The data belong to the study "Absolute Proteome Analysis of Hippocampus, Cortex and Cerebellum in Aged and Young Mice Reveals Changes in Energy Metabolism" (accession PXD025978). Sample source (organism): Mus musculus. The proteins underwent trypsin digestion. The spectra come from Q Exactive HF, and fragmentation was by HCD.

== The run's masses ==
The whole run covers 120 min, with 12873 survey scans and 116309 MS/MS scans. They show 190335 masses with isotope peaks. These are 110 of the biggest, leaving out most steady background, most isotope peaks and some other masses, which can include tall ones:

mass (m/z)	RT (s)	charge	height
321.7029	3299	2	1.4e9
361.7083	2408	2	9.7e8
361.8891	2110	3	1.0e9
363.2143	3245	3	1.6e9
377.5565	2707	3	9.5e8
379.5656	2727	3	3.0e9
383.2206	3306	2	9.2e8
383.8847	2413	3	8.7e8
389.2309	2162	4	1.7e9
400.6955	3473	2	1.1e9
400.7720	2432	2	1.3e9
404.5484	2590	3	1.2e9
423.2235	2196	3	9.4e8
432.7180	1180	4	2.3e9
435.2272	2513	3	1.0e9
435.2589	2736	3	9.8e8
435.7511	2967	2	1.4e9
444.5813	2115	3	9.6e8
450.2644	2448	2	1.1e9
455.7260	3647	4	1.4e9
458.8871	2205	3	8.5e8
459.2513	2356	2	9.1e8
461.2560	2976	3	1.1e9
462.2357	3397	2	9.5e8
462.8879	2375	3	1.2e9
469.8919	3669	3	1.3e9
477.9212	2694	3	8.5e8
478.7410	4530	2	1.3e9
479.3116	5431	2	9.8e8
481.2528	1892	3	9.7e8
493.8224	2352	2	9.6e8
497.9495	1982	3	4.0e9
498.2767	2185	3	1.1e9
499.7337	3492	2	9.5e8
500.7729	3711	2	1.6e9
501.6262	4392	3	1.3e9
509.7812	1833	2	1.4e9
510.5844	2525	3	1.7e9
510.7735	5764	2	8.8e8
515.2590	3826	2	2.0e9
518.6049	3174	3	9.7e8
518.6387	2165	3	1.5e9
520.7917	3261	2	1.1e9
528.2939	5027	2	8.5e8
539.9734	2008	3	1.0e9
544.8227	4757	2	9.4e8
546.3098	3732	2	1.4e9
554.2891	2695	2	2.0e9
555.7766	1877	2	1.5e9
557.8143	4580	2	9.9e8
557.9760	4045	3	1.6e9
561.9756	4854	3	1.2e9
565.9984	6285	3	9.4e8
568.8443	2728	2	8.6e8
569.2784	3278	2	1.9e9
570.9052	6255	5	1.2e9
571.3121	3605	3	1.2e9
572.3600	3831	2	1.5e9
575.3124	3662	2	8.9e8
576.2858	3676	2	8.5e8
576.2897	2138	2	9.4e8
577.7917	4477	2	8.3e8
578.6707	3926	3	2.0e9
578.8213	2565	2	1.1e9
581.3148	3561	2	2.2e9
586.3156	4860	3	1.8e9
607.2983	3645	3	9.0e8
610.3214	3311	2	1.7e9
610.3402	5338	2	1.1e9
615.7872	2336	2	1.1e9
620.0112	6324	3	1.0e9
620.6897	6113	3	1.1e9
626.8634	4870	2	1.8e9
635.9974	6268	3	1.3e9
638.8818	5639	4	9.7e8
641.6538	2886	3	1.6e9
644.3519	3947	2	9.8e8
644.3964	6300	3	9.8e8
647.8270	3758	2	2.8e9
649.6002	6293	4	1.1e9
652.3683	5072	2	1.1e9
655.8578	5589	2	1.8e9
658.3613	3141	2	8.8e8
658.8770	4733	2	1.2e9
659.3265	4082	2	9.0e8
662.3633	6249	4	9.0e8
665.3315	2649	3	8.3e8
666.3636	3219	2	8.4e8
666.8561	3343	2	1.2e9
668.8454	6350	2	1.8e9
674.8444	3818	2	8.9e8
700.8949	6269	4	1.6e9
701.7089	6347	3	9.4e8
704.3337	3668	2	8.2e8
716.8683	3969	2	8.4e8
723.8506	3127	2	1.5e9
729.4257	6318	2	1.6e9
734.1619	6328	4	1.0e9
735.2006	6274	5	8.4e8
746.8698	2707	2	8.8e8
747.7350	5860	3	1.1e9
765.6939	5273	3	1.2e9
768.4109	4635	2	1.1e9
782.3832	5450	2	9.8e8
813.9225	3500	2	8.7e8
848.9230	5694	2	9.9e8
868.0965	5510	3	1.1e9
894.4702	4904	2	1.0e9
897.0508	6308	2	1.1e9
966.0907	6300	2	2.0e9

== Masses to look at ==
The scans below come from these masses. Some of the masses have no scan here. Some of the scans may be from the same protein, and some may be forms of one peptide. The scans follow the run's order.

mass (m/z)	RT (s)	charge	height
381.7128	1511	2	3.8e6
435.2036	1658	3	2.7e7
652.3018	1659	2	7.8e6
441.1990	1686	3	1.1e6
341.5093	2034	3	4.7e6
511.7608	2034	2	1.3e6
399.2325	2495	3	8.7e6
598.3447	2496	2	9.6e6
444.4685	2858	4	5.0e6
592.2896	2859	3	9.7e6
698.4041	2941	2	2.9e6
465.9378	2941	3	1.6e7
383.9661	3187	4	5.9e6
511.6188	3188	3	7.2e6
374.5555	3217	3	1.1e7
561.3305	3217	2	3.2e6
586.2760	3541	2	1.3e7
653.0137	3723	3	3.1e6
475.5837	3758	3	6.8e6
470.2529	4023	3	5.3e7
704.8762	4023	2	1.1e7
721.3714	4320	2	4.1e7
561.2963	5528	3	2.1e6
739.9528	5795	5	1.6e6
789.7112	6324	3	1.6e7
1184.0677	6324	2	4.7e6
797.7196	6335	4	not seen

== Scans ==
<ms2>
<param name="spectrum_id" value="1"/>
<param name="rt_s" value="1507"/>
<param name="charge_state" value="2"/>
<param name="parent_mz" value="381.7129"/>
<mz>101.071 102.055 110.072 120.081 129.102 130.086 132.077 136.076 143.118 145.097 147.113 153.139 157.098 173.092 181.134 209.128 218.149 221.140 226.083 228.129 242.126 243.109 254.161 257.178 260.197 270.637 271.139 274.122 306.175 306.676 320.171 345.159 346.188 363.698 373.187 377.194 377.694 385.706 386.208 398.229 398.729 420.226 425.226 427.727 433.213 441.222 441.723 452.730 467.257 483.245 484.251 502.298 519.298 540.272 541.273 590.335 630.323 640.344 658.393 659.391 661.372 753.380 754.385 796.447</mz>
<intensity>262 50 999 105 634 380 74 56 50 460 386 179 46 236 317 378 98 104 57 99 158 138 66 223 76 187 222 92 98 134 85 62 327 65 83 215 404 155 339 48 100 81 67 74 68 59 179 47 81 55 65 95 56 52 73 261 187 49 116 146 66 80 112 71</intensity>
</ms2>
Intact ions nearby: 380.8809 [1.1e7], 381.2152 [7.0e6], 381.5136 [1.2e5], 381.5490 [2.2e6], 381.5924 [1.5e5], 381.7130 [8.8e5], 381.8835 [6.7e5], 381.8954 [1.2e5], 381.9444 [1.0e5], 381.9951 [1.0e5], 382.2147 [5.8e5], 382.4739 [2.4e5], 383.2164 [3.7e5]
Fragment matches: 147.113 = y1+, 218.149 = y2+, 420.226 = y4+, 519.298 = y5+, 590.335 = y6+, 661.372 = y7+, 173.092 = b2+, 129.102 = y1-H2O+, 130.086 = y1-NH3+, 145.097 = a2+
Match: TAAVCVAK
How sure: 99%
Protein: AP-2 complex subunit beta (Ap2b1, Q9DBG3) (or a close relative)

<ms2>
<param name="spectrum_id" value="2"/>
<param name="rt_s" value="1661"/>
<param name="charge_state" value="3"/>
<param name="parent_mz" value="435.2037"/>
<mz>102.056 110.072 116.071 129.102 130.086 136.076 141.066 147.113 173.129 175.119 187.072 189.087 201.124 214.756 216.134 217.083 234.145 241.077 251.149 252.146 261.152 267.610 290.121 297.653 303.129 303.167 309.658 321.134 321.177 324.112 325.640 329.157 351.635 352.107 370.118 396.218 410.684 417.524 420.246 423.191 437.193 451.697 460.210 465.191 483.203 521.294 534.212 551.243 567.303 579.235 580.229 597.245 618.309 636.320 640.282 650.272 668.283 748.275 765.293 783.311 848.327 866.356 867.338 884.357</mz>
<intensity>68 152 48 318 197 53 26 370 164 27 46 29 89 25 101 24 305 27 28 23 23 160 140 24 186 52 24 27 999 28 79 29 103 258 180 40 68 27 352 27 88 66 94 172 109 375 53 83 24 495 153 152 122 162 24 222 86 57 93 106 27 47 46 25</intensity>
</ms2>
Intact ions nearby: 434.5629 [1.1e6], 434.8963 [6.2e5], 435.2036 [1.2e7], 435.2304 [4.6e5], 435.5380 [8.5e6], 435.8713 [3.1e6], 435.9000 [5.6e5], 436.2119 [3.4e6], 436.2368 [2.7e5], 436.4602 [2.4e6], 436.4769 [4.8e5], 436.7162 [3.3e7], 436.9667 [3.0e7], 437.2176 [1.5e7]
Fragment matches: 147.113 = y1+, 234.145 = y2+, 321.177 = y3+, 420.246 = y4+, 521.294 = y5+, 261.152 = y5++, 636.320 = y6+, 370.118 = b3+, 483.203 = b4+, 597.245 = b5+, 668.283 = b6+, 783.311 = b7+, 884.357 = b8+, 129.102 = y1-H2O+, 130.086 = y1-NH3+, 216.134 = y2-H2O+, 303.167 = y3-H2O+, 252.146 = y5-H2O++, 618.309 = y6-H2O+, 309.658 = y6-H2O++, 352.107 = b3-H2O+, 465.191 = b4-H2O+, 579.235 = b5-H2O+, 290.121 = b5-H2O++, 650.272 = b6-H2O+, 325.640 = b6-H2O++, 765.293 = b7-H2O+, 867.338 = b8-NH3+, 102.056 = a1+, 173.129 = int. TV-CO, 187.072 = int. AD, 189.087 = int. DT-CO, 201.124 = int. TV, 217.083 = int. DT, 241.077 = int. CH, 251.149 = int. HL, 110.072 = H immonium
Match: ECHLNADTVSSK
How sure: 99%
Protein: AP-2 complex subunit beta (Ap2b1, Q9DBG3)

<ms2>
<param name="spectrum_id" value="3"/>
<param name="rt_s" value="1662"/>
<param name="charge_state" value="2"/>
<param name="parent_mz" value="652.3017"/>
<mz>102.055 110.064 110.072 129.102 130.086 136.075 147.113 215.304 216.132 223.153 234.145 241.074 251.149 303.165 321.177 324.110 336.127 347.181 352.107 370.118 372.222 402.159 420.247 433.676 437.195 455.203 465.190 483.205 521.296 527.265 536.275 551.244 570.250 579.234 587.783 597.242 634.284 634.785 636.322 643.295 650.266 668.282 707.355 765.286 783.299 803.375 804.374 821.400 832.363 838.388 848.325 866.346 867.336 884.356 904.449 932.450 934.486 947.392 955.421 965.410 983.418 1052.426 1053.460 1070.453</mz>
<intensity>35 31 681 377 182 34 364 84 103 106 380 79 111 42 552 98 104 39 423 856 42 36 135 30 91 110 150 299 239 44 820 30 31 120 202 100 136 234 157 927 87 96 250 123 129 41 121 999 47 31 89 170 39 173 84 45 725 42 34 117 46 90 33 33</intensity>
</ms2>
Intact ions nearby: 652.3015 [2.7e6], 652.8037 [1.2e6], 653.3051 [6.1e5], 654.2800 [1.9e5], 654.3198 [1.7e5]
The same neutral mass as scan 2, in a different charge state and at about the same time. Recurring here: that scan's b7+, b8+, y1+, y2+, y3+, y4+, y5+ and y6+.
Fragment matches: 147.113 = y1+, 234.145 = y2+, 321.177 = y3+, 420.247 = y4+, 521.296 = y5+, 636.322 = y6+, 707.355 = y7+, 821.400 = y8+, 934.486 = y9+, 536.275 = y10++, 587.783 = y11++, 370.118 = b3+, 483.205 = b4+, 597.242 = b5+, 668.282 = b6+, 783.299 = b7+, 884.356 = b8+, 983.418 = b9+, 1070.453 = b10+, 129.102 = y1-H2O+, 130.086 = y1-NH3+, 216.132 = y2-H2O+, 303.165 = y3-H2O+, 804.374 = y8-NH3+, 527.265 = y10-H2O++, 352.107 = b3-H2O+, 465.190 = b4-H2O+, 579.234 = b5-H2O+, 650.266 = b6-H2O+, 765.286 = b7-H2O+, 866.346 = b8-H2O+, 867.336 = b8-NH3+, 433.676 = b8-H2O++, 965.410 = b9-H2O+, 570.250 = b11-H2O++, 102.055 = a1+, 455.203 = a4+, 643.295 = parent-H2O++, 223.153 = int. HL-CO, 241.074 = int. CH, 251.149 = int. HL, 402.159 = int. NADT, 110.072 = H immonium
Match: ECHLNADTVSSK
How sure: 99%
Protein: AP-2 complex subunit beta (Ap2b1, Q9DBG3)

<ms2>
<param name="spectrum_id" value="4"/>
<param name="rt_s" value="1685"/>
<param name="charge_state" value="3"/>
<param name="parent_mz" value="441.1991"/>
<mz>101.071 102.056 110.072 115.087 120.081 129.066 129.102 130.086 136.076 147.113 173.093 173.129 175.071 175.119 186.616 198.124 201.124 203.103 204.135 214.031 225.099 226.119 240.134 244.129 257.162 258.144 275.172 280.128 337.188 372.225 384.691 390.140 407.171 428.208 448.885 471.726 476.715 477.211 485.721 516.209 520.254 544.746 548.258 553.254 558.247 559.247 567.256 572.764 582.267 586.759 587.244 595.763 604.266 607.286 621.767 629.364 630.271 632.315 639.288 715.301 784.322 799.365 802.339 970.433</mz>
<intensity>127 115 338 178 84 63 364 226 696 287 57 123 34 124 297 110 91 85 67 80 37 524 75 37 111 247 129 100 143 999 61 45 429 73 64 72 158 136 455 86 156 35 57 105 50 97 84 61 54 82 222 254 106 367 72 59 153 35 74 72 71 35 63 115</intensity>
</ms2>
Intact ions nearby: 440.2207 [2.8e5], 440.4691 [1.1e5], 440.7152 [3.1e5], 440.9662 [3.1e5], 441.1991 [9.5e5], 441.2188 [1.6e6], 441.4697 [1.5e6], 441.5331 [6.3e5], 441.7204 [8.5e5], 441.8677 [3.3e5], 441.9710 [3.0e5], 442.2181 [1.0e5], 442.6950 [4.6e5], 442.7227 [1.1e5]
Fragment matches: 175.119 = y1+, 407.171 = y3+, 520.254 = y4+, 607.286 = y5+, 516.209 = b4+, 587.244 = b5+, 715.301 = b6+, 802.339 = b7+, 390.140 = y3-NH3+, 784.322 = b7-H2O+, 559.247 = a5+, 101.071 = Q immonium, 102.056 = E immonium
Match: DDREAQSICER
How sure: 99%
Protein: AP-2 complex subunit beta (Ap2b1, Q9DBG3) (or a close relative)

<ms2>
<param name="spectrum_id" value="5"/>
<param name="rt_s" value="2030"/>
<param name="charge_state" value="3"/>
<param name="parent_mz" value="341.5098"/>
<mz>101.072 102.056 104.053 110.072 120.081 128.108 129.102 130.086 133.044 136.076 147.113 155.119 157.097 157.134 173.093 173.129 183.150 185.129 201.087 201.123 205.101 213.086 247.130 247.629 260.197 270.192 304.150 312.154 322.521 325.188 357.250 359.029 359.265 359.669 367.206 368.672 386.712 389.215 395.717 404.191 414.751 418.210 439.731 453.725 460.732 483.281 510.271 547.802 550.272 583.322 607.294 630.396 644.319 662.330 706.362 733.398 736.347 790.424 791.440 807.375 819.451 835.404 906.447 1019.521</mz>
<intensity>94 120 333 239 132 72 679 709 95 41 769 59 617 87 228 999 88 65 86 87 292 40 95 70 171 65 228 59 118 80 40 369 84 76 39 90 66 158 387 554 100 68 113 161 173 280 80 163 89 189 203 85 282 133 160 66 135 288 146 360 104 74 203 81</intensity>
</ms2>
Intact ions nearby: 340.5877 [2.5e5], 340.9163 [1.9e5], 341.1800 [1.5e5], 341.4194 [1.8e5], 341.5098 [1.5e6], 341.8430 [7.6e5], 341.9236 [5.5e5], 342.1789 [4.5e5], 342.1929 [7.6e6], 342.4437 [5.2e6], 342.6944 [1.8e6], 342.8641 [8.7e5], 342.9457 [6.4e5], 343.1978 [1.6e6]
Fragment matches: 147.113 = y1+, 630.396 = y5+, 733.398 = y6+, 367.206 = y6++, 790.424 = y7+, 395.717 = y7++, 129.102 = y1-H2O+, 130.086 = y1-NH3+, 386.712 = y7-H2O++, 205.101 = a2+, 104.053 = M immonium
Match: TMGCIRVDK
How sure: 99%
Protein: AP-2 complex subunit beta (Ap2b1, Q9DBG3) (or a close relative)

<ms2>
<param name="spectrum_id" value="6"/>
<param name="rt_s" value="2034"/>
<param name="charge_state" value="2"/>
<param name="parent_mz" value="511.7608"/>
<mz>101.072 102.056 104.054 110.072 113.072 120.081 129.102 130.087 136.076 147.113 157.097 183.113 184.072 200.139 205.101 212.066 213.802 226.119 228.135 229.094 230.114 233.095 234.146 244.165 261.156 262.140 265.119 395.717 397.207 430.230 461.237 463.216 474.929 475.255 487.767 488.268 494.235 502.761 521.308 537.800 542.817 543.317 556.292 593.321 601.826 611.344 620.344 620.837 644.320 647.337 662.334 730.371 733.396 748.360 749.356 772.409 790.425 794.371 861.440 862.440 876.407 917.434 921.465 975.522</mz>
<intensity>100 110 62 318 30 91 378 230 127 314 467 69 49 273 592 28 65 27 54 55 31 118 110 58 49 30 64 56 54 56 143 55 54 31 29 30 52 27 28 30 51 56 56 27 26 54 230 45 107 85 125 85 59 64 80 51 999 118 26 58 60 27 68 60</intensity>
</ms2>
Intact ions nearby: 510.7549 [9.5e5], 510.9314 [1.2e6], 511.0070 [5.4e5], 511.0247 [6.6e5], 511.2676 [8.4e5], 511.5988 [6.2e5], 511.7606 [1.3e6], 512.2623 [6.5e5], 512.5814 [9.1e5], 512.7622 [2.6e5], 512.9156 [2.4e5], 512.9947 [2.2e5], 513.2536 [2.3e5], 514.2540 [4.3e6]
The same neutral mass as scan 5, at another charge and at about the same time. Recurring here: that scan's y1+, y6+, y7+ and y7++.
Fragment matches: 147.113 = y1+, 262.140 = y2+, 733.396 = y6+, 790.425 = y7+, 395.717 = y7++, 921.465 = y8+, 461.237 = y8++, 233.095 = b2+, 876.407 = b8+, 129.102 = y1-H2O+, 130.087 = y1-NH3+, 772.409 = y7-H2O+, 205.101 = a2+, 104.054 = M immonium
Match: TMGCIRVDK
How sure: 99%
Protein: AP-2 complex subunit beta (Ap2b1, Q9DBG3) (or a close relative)

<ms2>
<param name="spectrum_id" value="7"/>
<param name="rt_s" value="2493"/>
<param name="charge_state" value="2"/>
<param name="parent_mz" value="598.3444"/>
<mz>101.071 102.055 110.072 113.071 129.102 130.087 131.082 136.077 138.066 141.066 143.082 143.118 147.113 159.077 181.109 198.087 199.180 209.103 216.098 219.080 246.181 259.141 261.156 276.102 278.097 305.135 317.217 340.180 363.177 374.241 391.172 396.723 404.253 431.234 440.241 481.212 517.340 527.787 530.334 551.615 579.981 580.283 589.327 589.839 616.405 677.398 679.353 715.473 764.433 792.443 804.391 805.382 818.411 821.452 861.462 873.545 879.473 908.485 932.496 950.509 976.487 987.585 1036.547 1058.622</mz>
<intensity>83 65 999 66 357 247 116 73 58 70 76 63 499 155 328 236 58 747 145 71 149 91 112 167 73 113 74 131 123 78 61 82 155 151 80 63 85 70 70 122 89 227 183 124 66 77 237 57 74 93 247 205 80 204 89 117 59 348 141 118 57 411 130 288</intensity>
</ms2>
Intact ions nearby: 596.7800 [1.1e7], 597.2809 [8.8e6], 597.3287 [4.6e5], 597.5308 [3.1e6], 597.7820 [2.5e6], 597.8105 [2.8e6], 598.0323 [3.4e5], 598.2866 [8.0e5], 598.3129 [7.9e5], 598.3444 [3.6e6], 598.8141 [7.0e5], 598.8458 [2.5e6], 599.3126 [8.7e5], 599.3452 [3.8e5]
Fragment matches: 147.113 = y1+, 246.181 = y2+, 317.217 = y3+, 404.253 = y4+, 517.340 = y5+, 616.405 = y6+, 715.473 = y7+, 873.545 = y9+, 987.585 = y10+, 1058.622 = y11+, 209.103 = b2+, 481.212 = b5+, 580.283 = b6+, 679.353 = b7+, 340.180 = b7++, 792.443 = b8+, 396.723 = b8++, 879.473 = b9+, 440.241 = b9++, 950.509 = b10+, 129.102 = y1-H2O+, 130.087 = y1-NH3+, 305.135 = b3-H2O+, 861.462 = b9-H2O+, 431.234 = b9-H2O++, 932.496 = b10-H2O+, 181.109 = a2+, 589.839 = parent-NH3++, 131.082 = int. SA-CO, 141.066 = int. SA-H2O, 159.077 = int. SA, 110.072 = H immonium
Match: HANSAVVLSAVK
How sure: 99%
Protein: AP-2 complex subunit beta (Ap2b1, Q9DBG3) (or a close relative)

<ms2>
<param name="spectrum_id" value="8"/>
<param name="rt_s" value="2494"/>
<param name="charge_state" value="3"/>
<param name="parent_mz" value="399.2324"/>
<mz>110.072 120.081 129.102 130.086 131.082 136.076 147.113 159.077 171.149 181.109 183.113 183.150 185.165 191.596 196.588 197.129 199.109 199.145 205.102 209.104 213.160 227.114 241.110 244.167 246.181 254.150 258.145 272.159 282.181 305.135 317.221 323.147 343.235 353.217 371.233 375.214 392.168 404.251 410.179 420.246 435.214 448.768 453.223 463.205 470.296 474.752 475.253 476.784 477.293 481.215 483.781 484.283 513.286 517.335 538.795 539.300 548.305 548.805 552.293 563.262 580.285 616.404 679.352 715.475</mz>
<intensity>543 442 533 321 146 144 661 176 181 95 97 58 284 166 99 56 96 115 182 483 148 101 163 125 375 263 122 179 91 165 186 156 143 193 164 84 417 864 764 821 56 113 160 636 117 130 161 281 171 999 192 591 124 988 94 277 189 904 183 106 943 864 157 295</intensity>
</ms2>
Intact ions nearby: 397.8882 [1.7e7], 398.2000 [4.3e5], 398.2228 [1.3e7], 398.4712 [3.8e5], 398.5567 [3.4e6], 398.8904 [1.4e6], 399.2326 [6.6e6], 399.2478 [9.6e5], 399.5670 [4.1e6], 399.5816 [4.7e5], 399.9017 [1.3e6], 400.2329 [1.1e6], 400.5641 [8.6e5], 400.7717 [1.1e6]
Same neutral mass as scan 7, at another charge and at about the same time. Shared peaks include scan 7's b7+, y1+, y2+, y3+, y4+, y5+, y6+ and y7+.
Fragment matches: 147.113 = y1+, 246.181 = y2+, 317.221 = y3+, 404.251 = y4+, 517.335 = y5+, 616.404 = y6+, 715.475 = y7+, 209.104 = b2+, 323.147 = b3+, 410.179 = b4+, 481.215 = b5+, 241.110 = b5++, 580.285 = b6+, 679.352 = b7+, 129.102 = y1-H2O+, 130.086 = y1-NH3+, 305.135 = b3-H2O+, 392.168 = b4-H2O+, 196.588 = b4-H2O++, 463.205 = b5-H2O+, 563.262 = b6-NH3+, 181.109 = a2+, 453.223 = a5+, 552.293 = a6+, 131.082 = int. SA-CO, 159.077 = int. SA, 171.149 = int. VV-CO, 185.165 = int. VL-CO, 199.145 = int. VV, 213.160 = int. VL, 254.150 = int. LSA-H2O, 258.145 = int. SAV, 272.159 = int. LSA, 110.072 = H immonium
Match: HANSAVVLSAVK
How sure: 99%
Protein: AP-2 complex subunit beta (Ap2b1, Q9DBG3) (or a close relative)

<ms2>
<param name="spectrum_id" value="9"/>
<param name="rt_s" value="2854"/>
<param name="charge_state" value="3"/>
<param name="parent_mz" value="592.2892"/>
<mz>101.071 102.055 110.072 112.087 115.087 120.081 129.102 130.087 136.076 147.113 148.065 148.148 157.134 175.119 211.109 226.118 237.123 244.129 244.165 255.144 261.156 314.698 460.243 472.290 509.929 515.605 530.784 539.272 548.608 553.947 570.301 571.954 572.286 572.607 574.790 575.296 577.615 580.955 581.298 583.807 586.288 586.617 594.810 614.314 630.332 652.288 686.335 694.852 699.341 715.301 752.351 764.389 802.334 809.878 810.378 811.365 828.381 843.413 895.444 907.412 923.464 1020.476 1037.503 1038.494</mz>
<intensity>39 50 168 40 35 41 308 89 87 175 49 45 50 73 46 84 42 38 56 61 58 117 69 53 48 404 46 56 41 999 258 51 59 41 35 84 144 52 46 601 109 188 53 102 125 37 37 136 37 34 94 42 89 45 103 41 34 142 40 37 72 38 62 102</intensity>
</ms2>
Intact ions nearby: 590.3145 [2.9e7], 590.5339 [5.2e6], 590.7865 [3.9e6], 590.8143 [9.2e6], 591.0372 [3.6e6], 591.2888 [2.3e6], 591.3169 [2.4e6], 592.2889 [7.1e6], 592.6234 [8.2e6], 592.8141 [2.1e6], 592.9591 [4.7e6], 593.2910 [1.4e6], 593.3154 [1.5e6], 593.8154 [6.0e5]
Compared with scan 4, the neutral mass is about 453.27 Da heavier. Shared peaks include that scan's b6+, b7+ and y1+.
Fragment matches: 175.119 = y1+, 472.290 = y4+, 314.698 = y5++, 530.784 = y9++, 594.810 = y10++, 630.332 = y11++, 694.852 = y12++, 515.605 = y13+++, 553.947 = y14+++, 715.301 = b6+, 802.334 = b7+, 652.288 = b11++, 752.351 = b13++, 255.144 = y2-NH3+, 843.413 = y7-NH3+, 686.335 = y12-NH3++, 764.389 = y13-NH3++, 586.288 = parent-H2O+++, 586.617 = parent-NH3+++, 101.071 = Q immonium, 102.055 = E immonium, 112.087 = R-NH3 immonium
Match: DDREAQSICERVTPR
How sure: 99%
Protein: AP-2 complex subunit beta (Ap2b1, Q9DBG3) (or a close relative)

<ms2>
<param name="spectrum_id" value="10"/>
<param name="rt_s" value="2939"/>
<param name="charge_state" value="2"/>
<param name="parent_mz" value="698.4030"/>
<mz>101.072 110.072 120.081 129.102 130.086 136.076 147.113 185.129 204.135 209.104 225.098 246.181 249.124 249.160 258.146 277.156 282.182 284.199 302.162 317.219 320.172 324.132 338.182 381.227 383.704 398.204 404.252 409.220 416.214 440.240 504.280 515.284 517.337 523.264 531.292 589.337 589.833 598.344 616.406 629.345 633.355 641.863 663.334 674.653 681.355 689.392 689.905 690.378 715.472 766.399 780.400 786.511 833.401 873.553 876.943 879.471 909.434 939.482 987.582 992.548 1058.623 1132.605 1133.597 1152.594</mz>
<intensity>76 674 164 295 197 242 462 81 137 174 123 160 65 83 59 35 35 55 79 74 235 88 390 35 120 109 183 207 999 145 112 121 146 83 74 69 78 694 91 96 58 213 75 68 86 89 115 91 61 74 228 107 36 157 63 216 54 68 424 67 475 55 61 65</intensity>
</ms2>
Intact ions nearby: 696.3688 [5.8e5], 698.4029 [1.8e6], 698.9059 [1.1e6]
Against scan 8, the neutral mass is about 200.12 Da heavier. The peaks in common include that scan's y1+, y2+, y3+, y4+, y5+, y6+ and y7+. Moved by the same mass: that scan's b2+ to 409.220 (b4+ here), b3+ to 523.264 (b5+ here), b6+ to 780.400 (b8+ here), b7+ to 879.471 (b9+ here).
Fragment matches: 147.113 = y1+, 246.181 = y2+, 317.219 = y3+, 404.252 = y4+, 517.337 = y5+, 616.406 = y6+, 715.472 = y7+, 786.511 = y8+, 873.553 = y9+, 987.582 = y10+, 1058.623 = y11+, 598.344 = y12++, 641.863 = y13++, 338.182 = b3+, 409.220 = b4+, 523.264 = b5+, 780.400 = b8+, 879.471 = b9+, 440.240 = b9++, 992.548 = b10+, 129.102 = y1-H2O+, 130.086 = y1-NH3+, 589.337 = y12-H2O++, 589.833 = y12-NH3++, 633.355 = y13-NH3++, 320.172 = b3-H2O+, 531.292 = b11-H2O++, 1132.605 = b12-H2O+, 1133.597 = b12-NH3+, 381.227 = a4+, 689.392 = parent-H2O++, 209.104 = int. HA, 225.098 = int. SH, 258.146 = int. SAV, 110.072 = H immonium
Match: LSHANSAVVLSAVK
How sure: 99%
Protein: AP-2 complex subunit beta (Ap2b1, Q9DBG3) (or a close relative)

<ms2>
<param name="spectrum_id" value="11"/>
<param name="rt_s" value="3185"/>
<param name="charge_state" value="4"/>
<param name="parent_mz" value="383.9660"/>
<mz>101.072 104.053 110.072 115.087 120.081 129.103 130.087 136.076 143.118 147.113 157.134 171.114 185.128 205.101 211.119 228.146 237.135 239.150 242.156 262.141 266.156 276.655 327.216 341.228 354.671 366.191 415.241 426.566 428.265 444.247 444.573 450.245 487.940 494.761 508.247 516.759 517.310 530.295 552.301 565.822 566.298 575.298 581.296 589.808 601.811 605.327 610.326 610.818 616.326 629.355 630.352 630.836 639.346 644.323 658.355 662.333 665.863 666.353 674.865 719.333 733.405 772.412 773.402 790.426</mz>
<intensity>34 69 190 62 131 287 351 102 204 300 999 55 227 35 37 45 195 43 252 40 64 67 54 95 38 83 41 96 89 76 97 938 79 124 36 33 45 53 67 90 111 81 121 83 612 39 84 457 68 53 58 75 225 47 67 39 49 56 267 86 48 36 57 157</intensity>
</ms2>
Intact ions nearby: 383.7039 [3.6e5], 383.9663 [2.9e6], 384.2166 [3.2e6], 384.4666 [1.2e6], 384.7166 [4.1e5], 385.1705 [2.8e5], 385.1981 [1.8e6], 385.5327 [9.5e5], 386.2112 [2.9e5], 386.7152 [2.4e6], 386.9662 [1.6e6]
Relative to scan 5, the neutral mass is about 510.33 Da heavier. Recurring here: that scan's y1+, y6+ and y7+.
Fragment matches: 147.113 = y1+, 262.141 = y2+, 517.310 = y4+, 733.405 = y6+, 790.426 = y7+, 589.808 = y10++, 639.346 = y11++, 426.566 = y11+++, 674.865 = y12++, 450.245 = y12+++, 487.940 = y13+++, 185.128 = b2+, 129.103 = y1-H2O+, 130.087 = y1-NH3+, 772.412 = y7-H2O+, 773.402 = y7-NH3+, 581.296 = y10-NH3++, 630.836 = y11-NH3++, 665.863 = y12-H2O++, 666.353 = y12-NH3++, 157.134 = a2+, 143.118 = int. AV-CO, 171.114 = int. AV, 327.216 = int. AVR, 428.265 = int. AVRT, 104.053 = M immonium
Match: ALAVRTMGCIRVDK
How sure: 99%
Protein: AP-2 complex subunit beta (Ap2b1, Q9DBG3) (or a close relative)

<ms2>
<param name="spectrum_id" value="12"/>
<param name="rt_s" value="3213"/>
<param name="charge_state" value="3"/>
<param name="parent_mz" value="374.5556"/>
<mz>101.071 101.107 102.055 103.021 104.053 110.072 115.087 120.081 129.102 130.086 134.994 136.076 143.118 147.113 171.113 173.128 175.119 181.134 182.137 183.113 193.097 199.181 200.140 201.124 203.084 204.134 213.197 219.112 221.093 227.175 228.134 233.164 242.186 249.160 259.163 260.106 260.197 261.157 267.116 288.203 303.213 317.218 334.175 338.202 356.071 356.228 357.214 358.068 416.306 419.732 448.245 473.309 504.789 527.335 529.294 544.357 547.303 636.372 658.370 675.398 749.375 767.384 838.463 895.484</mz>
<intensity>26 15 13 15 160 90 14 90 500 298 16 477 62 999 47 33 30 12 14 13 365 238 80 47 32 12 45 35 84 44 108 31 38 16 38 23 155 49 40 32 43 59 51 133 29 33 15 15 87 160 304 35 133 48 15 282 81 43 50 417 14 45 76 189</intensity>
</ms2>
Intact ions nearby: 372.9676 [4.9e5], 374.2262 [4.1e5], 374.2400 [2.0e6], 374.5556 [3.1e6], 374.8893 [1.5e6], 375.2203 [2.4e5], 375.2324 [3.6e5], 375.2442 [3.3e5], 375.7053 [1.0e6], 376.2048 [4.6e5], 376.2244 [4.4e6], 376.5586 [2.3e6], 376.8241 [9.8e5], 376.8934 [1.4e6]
Fragment matches: 147.113 = y1+, 303.213 = y2+, 544.357 = y4+, 675.398 = y5+, 338.202 = y5++, 838.463 = y6+, 419.732 = y6++, 895.484 = y7+, 448.245 = y7++, 504.789 = y8++, 227.175 = b2+, 129.102 = y1-H2O+, 130.086 = y1-NH3+, 200.140 = y3-NH3++, 527.335 = y4-NH3+, 658.370 = y5-NH3+, 199.181 = a2+, 143.118 = int. LG-CO, 171.113 = int. LG, 193.097 = int. GY-CO, 221.093 = int. GY, 260.106 = int. MQ, 334.175 = int. LGY, 529.294 = int. MQLR, 101.071 = Q immonium, 101.107 = K immonium, 104.053 = M immonium, 136.076 = Y immonium
Match: ILGYMQLRK
How sure: 99%
Protein: NADH-ubiquinone oxidoreductase chain 1 (Mtnd1, P03888)

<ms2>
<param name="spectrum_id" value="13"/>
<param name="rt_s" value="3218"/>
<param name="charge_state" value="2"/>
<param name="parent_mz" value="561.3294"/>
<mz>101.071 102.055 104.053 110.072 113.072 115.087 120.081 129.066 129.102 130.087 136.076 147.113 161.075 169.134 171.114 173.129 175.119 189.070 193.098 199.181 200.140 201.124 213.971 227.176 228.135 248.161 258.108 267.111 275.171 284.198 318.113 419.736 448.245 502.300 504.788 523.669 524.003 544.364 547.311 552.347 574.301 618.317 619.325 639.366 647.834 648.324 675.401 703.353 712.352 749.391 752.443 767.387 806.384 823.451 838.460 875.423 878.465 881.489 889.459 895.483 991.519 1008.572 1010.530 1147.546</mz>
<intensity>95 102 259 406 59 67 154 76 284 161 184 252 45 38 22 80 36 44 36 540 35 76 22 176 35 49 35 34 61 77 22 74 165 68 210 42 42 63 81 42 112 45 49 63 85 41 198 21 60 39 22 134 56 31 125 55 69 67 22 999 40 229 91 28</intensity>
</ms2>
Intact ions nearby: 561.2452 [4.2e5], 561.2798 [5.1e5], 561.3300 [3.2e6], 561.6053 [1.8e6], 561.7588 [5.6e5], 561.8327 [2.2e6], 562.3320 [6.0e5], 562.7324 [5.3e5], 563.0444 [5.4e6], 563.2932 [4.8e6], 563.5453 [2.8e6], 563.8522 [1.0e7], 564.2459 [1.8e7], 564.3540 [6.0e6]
The same neutral mass as scan 12, at another charge and at about the same time. The peaks in common include scan 12's b2+, y1+, y5+, y6+, y6++, y7+, y7++ and y8++.
Fragment matches: 147.113 = y1+, 675.401 = y5+, 838.460 = y6+, 419.736 = y6++, 895.483 = y7+, 448.245 = y7++, 1008.572 = y8+, 504.788 = y8++, 227.176 = b2+, 284.198 = b3+, 129.102 = y1-H2O+, 130.087 = y1-NH3+, 878.465 = y7-NH3+, 199.181 = a2+, 171.114 = int. LG, 101.071 = Q immonium, 104.053 = M immonium, 136.076 = Y immonium
Match: ILGYMQLRK
How sure: 99%
Protein: NADH-ubiquinone oxidoreductase chain 1 (Mtnd1, P03888)
Likely co-fragmented peptide: AGMEFHEELHNLGAK, 3+, precursor 561.60. Ions: 129.066 = b2+, 275.171 = y3+, 502.300 = y5+, 752.443 = y7+, 881.489 = y8+, 1010.530 = y9+

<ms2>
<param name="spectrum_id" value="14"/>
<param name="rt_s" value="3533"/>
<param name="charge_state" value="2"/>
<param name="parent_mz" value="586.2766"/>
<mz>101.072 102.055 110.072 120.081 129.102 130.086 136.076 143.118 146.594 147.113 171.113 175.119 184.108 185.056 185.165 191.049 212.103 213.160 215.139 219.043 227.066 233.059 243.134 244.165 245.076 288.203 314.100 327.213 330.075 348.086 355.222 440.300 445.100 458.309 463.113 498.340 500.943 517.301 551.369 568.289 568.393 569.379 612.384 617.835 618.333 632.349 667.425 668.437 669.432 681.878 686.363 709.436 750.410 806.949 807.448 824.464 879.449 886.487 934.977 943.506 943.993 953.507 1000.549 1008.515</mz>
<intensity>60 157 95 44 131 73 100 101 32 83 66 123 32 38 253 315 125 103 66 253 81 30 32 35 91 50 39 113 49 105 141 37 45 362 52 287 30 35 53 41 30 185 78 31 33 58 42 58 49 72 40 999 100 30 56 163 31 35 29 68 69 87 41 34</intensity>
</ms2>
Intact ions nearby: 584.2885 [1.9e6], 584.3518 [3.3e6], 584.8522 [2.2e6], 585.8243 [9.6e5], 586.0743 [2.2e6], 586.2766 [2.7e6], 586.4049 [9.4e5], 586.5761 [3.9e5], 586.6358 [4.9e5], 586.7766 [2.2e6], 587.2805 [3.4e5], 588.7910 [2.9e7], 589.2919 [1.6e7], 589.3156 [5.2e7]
Fragment matches: 175.119 = y1+, 288.203 = y2+, 498.340 = y4+, 612.384 = y5+, 709.436 = y6+, 355.222 = y6++, 824.464 = y7+, 953.507 = y8+, 219.043 = b2+, 348.086 = b3+, 463.113 = b4+, 330.075 = b3-H2O+, 445.100 = b4-H2O+, 191.049 = a2+, 184.108 = int. PN-CO, 212.103 = int. PN, 227.066 = int. ED-H2O, 233.059 = int. CE, 245.076 = int. ED, 102.055 = E immonium
Match: DCEDPNPLIR
How sure: 99%
Protein: AP-2 complex subunit beta (Ap2b1, Q9DBG3) (or a close relative)

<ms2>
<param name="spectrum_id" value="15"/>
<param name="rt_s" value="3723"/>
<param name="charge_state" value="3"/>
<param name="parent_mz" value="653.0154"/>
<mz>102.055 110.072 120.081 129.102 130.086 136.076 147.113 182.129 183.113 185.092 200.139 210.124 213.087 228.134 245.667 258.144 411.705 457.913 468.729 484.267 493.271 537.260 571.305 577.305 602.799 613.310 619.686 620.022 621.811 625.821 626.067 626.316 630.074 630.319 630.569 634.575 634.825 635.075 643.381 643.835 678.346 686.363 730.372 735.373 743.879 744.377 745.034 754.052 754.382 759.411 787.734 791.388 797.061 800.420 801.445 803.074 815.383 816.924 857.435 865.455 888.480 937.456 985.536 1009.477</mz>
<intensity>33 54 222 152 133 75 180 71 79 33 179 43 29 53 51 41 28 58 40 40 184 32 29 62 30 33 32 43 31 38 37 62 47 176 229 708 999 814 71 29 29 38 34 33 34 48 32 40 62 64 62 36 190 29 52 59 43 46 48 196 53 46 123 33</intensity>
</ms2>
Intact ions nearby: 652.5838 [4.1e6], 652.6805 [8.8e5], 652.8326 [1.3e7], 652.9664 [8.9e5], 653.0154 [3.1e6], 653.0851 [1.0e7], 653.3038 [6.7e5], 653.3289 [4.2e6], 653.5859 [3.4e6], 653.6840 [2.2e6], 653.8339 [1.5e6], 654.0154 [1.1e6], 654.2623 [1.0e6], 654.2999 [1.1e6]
Fragment matches: 147.113 = y1+, 759.411 = y13++, 816.924 = y14++, 865.455 = y15++, 577.305 = y15+++, 228.134 = b2+, 735.373 = b13++, 129.102 = y1-H2O+, 130.086 = y1-NH3+, 258.144 = y2-H2O+, 210.124 = b2-H2O+, 200.139 = a2+, 102.055 = E immonium
Match: QVPDTSVQETDRILVEK
How sure: 90%
Protein: ER membrane protein complex subunit 4 (Emc4, Q9CZX9)

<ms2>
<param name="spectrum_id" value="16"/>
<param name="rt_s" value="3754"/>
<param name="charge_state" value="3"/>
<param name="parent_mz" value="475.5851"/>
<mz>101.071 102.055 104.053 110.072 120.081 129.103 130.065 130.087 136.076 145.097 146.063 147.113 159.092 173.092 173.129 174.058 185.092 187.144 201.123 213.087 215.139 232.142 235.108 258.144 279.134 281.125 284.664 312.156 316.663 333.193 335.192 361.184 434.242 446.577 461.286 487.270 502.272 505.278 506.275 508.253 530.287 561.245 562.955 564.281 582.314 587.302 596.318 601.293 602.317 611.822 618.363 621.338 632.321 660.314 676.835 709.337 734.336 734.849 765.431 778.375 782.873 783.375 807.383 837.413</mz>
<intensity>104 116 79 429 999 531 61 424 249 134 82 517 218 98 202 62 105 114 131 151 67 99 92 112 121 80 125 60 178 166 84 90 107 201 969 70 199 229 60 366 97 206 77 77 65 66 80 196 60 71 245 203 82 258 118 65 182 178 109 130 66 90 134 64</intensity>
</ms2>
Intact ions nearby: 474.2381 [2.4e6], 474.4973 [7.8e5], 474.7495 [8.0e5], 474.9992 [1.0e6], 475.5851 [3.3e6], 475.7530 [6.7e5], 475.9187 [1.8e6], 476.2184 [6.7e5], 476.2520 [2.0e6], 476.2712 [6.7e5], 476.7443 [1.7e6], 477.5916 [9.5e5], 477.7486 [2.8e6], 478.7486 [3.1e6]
Fragment matches: 147.113 = y1+, 333.193 = y2+, 434.242 = y3+, 505.278 = y4+, 618.363 = y5+, 765.431 = y6+, 561.245 = b4+, 281.125 = b4++, 660.314 = b5+, 807.383 = b6+, 129.103 = y1-H2O+, 130.087 = y1-NH3+, 487.270 = y4-H2O+, 213.087 = b2-CH4SO+, 596.318 = b5-CH4SO+, 632.321 = a5+, 101.071 = Q immonium, 102.055 = E immonium, 104.053 = M immonium, 120.081 = F immonium, 159.092 = W immonium
Match: M[+15.9949]ERQVFLATWK
How sure: 99%
Protein: AP-2 complex subunit beta (Ap2b1, Q9DBG3)

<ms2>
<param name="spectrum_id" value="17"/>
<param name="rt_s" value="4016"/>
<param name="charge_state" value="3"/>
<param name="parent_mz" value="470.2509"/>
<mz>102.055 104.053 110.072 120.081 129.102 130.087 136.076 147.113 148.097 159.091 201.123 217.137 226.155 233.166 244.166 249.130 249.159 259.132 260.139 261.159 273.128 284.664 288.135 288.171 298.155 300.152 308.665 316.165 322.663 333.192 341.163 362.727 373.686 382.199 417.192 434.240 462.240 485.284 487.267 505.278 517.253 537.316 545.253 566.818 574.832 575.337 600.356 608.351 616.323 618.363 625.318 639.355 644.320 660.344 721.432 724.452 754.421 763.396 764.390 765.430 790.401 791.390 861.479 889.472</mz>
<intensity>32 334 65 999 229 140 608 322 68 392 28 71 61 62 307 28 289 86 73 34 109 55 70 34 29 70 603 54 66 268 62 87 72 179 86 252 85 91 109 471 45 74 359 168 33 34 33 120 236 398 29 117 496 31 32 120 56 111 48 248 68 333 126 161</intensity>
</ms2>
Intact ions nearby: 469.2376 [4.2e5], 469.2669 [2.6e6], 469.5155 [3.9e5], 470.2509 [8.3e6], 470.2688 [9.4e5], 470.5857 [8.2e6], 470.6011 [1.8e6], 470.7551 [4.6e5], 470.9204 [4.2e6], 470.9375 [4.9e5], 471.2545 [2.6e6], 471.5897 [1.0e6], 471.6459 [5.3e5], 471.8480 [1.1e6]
Compared with scan 16, this peptide measures about 16.00 Da lighter. The peaks in common include that scan's y1+, y2+, y3+, y4+, y5+ and y6+. Shifted by that mass, divided by the ion's charge: that scan's b4+ to 545.253, b4++ to 273.128, b5+ to 644.320, b6+ to 791.390.
Fragment matches: 147.113 = y1+, 333.192 = y2+, 434.240 = y3+, 505.278 = y4+, 618.363 = y5+, 765.430 = y6+, 574.832 = y9++, 639.355 = y10++, 417.192 = b3+, 545.253 = b4+, 273.128 = b4++, 644.320 = b5+, 322.663 = b5++, 791.390 = b6+, 129.102 = y1-H2O+, 130.087 = y1-NH3+, 316.165 = y2-NH3+, 487.267 = y4-H2O+, 600.356 = y5-H2O+, 517.253 = a4+, 616.323 = a5+, 763.396 = a6+, 233.166 = int. FL-CO, 260.139 = int. TW-CO, 261.159 = int. FL, 288.135 = int. TW, 102.055 = E immonium, 104.053 = M immonium, 120.081 = F immonium, 159.091 = W immonium, 575.337 = y9++ 13C
Match: MERQVFLATWK
How sure: 99%
Protein: AP-2 complex subunit beta (Ap2b1, Q9DBG3)

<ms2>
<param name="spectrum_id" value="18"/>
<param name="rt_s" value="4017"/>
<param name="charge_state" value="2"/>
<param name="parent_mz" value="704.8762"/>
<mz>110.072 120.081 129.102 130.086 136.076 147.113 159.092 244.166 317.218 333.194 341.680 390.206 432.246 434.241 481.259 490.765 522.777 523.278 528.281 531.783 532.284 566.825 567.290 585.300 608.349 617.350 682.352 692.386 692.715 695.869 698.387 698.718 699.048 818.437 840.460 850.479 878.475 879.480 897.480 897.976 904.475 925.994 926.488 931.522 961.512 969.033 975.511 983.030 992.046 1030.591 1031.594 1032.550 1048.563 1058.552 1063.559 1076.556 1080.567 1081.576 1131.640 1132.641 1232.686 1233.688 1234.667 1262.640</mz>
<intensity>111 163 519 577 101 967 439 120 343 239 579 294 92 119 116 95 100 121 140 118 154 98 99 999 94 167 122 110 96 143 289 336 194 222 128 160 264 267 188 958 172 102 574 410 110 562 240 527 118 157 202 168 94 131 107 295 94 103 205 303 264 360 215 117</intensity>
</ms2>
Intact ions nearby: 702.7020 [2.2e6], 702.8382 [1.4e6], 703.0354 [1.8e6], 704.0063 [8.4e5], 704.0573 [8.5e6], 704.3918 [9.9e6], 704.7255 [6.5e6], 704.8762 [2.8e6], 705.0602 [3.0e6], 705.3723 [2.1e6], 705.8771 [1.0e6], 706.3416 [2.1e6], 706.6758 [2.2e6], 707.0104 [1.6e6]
The same neutral mass as scan 17, in a different charge state and at about the same time. Shared peaks include that scan's y1+, y2+ and y3+.
Fragment matches: 147.113 = y1+, 333.194 = y2+, 434.241 = y3+, 904.475 = b7+, 975.511 = b8+, 1076.556 = b9+, 1262.640 = b10+, 129.102 = y1-H2O+, 130.086 = y1-NH3+, 1131.640 = y9-NH3+, 1058.552 = b9-H2O+, 1048.563 = a9+, 695.869 = parent-H2O++, 120.081 = F immonium, 159.092 = W immonium
Match: MERQVFLATWK
How sure: 90%
Protein: AP-2 complex subunit beta (Ap2b1, Q9DBG3)

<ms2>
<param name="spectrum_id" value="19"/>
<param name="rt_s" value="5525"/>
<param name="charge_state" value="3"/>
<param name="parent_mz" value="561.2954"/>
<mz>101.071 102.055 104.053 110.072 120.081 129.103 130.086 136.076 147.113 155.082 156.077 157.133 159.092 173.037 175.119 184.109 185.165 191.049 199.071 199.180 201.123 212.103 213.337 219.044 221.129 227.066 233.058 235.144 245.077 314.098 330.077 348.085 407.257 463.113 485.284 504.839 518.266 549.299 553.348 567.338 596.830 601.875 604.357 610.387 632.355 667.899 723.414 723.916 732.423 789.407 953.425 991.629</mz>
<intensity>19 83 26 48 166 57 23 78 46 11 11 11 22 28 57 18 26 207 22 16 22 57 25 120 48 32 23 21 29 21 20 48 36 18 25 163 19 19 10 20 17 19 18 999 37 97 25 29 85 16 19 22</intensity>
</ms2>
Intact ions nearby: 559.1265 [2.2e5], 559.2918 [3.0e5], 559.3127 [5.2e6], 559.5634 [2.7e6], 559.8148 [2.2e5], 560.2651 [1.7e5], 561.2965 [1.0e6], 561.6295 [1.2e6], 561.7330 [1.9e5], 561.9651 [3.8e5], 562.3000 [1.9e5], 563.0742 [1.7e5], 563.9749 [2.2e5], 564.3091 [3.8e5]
Against scan 14, this peptide measures about 510.33 Da heavier. The peaks in common include that scan's b2+, b3+, b4+ and y1+. Moved by the same mass, divided by the ion's charge: scan 14's y6++ to 610.387 (y11++ here).
Fragment matches: 175.119 = y1+, 504.839 = y9++, 610.387 = y11++, 667.899 = y12++, 732.423 = y13++, 219.044 = b2+, 348.085 = b3+, 463.113 = b4+, 553.348 = y10-NH3++, 601.875 = y11-NH3++, 723.414 = y13-H2O++, 330.077 = b3-H2O+, 191.049 = a2+, 184.109 = int. PN-CO, 212.103 = int. PN, 227.066 = int. ED-H2O, 233.058 = int. CE, 245.077 = int. ED, 102.055 = E immonium, 723.916 = y13-H2O++ 13C
Match: DCEDPNPLIRALAVR
How sure: 90%
Protein: AP-2 complex subunit beta (Ap2b1, Q9DBG3) (or a close relative)

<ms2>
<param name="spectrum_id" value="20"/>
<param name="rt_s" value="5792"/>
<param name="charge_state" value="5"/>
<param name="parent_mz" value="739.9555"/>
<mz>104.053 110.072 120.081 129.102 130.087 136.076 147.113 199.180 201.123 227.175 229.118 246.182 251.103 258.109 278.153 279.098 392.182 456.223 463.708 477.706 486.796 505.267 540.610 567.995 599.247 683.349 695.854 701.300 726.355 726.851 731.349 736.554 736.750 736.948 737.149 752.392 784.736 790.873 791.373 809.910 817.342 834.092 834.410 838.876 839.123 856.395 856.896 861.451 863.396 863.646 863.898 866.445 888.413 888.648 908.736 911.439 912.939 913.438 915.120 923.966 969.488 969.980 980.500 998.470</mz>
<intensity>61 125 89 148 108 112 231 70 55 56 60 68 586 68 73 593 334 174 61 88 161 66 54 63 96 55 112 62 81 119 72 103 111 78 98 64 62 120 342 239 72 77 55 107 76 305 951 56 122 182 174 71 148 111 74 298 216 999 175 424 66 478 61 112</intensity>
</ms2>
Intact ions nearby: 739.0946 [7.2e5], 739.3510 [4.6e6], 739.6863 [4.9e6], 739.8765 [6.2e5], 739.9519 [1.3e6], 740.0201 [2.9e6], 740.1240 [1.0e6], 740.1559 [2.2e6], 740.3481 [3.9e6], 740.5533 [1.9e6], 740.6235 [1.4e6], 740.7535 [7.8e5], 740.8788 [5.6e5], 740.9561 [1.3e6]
Fragment matches: none made
Match: no peptide assigned

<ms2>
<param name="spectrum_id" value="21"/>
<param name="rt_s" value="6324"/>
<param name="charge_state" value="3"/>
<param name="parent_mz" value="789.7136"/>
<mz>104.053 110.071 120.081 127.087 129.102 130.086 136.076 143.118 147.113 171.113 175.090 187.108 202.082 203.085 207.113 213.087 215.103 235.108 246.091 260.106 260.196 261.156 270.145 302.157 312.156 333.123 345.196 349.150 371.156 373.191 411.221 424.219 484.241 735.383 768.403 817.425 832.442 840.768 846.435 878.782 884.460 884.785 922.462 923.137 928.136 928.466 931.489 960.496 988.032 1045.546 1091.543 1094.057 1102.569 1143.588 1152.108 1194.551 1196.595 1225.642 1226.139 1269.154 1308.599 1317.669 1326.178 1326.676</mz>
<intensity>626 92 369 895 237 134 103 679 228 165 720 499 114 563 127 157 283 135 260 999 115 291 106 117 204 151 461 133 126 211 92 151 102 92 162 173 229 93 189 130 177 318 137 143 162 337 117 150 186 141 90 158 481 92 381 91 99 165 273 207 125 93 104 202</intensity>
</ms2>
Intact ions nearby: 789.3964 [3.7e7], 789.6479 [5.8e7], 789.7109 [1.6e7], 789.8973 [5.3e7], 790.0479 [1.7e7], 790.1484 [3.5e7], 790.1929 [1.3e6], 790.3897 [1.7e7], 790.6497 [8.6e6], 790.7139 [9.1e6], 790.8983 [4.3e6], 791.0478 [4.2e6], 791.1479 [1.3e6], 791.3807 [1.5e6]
Fragment matches: 147.113 = y1+, 260.196 = y2+, 832.442 = y7+, 960.496 = y8+, 1091.543 = y9+, 1194.551 = y10+, 1308.599 = y11+, 215.103 = b2+, 129.102 = y1-H2O+, 130.086 = y1-NH3+, 371.156 = b4-H2O+, 484.241 = b5-H2O+, 187.108 = a2+, 312.156 = int. PDV, 411.221 = int. PDVV, 104.053 = M immonium, 120.081 = F immonium
Match: DVSSLFPDVVNCMQTDNLELK
How sure: 90%
Protein: AP-2 complex subunit beta (Ap2b1, Q9DBG3)

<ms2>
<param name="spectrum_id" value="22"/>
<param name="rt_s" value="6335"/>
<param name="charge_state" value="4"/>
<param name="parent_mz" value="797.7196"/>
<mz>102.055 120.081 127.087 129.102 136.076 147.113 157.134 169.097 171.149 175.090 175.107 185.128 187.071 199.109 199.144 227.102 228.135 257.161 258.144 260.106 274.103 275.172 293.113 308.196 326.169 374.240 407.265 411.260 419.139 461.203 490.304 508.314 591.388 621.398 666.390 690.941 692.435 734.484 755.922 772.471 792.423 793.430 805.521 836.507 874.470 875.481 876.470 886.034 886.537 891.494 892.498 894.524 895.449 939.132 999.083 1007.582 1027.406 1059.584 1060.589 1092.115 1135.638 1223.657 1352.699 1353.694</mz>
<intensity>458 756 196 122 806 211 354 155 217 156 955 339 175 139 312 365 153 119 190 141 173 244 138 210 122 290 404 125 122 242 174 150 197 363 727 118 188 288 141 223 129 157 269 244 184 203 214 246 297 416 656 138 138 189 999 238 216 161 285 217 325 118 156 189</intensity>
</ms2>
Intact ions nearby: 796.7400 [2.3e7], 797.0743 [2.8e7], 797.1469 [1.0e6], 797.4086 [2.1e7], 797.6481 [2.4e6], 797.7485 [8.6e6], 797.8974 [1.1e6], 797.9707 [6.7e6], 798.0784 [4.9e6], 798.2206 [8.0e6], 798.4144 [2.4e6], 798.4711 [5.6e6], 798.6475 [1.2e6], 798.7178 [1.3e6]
Fragment matches: 147.113 = y1+, 275.172 = y2+, 374.240 = y3+, 690.941 = y12++, 772.471 = y13++, 836.507 = y14++, 886.034 = y15++, 999.083 = y17++, 666.390 = y17+++, 1092.115 = y19++, 1135.638 = y20++, 185.128 = b2+, 591.388 = b6+, 692.435 = b7+, 805.521 = b8+, 129.102 = y1-H2O+, 257.161 = y2-H2O+, 258.144 = y2-NH3+, 157.134 = a2+, 274.103 = int. SGE, 308.196 = int. PPL, 407.265 = int. PPLV, 411.260 = int. PLVT, 508.314 = int. PPLVT, 621.398 = int. PPLVTL, 102.055 = E immonium, 136.076 = Y immonium, 886.537 = y15++ 13C
Match: LAPPLVTLLSGEPEVQYVALRNINLIVQK
How sure: 99%
Protein: AP-2 complex subunit beta (Ap2b1, Q9DBG3)

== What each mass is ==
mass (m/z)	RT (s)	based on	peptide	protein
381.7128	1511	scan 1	TAAVCVAK	Ap2b1 (or a close relative)
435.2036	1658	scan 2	ECHLNADTVSSK	Ap2b1
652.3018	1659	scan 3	ECHLNADTVSSK	Ap2b1
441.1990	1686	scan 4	DDREAQSICER	Ap2b1 (or a close relative)
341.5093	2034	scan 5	TMGCIRVDK	Ap2b1 (or a close relative)
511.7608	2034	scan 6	TMGCIRVDK	Ap2b1 (or a close relative)
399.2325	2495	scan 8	HANSAVVLSAVK	Ap2b1 (or a close relative)
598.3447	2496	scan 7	HANSAVVLSAVK	Ap2b1 (or a close relative)
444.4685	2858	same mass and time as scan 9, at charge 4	DDREAQSICERVTPR	Ap2b1 (or a close relative)
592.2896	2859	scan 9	DDREAQSICERVTPR	Ap2b1 (or a close relative)
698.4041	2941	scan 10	LSHANSAVVLSAVK	Ap2b1 (or a close relative)
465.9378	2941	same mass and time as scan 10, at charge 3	LSHANSAVVLSAVK	Ap2b1 (or a close relative)
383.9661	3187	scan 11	ALAVRTMGCIRVDK	Ap2b1 (or a close relative)
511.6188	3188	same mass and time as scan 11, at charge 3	ALAVRTMGCIRVDK	Ap2b1 (or a close relative)
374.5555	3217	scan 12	ILGYMQLRK	Mtnd1
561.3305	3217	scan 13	ILGYMQLRK	Mtnd1
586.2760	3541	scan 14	DCEDPNPLIR	Ap2b1 (or a close relative)
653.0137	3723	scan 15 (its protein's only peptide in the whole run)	QVPDTSVQETDRILVEK	Emc4 (rests on one peptide)
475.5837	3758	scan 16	M[+15.9949]ERQVFLATWK	Ap2b1
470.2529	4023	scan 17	MERQVFLATWK	Ap2b1
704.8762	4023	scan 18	MERQVFLATWK	Ap2b1
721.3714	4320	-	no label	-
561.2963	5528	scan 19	DCEDPNPLIRALAVR	Ap2b1 (or a close relative)
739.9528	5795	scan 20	no label	-
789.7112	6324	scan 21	DVSSLFPDVVNCMQTDNLELK	Ap2b1
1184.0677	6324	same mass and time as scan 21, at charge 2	DVSSLFPDVVNCMQTDNLELK	Ap2b1
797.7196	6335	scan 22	LAPPLVTLLSGEPEVQYVALRNINLIVQK	Ap2b1

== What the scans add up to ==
- Scans 1, 2, 3, 4, 5, 6, 7, 8, 9, 10, 11, 14, 16, 17, 18, 19, 21 and 22: 13 peptides of AP-2 complex subunit beta (Ap2b1, Q9DBG3). These scans cover residues 46-66, 94-117, 140-147, 233-261, 284-312, 832-842 and 856-867 of its 937 residues. 9 of the peptides could also come from a close relative.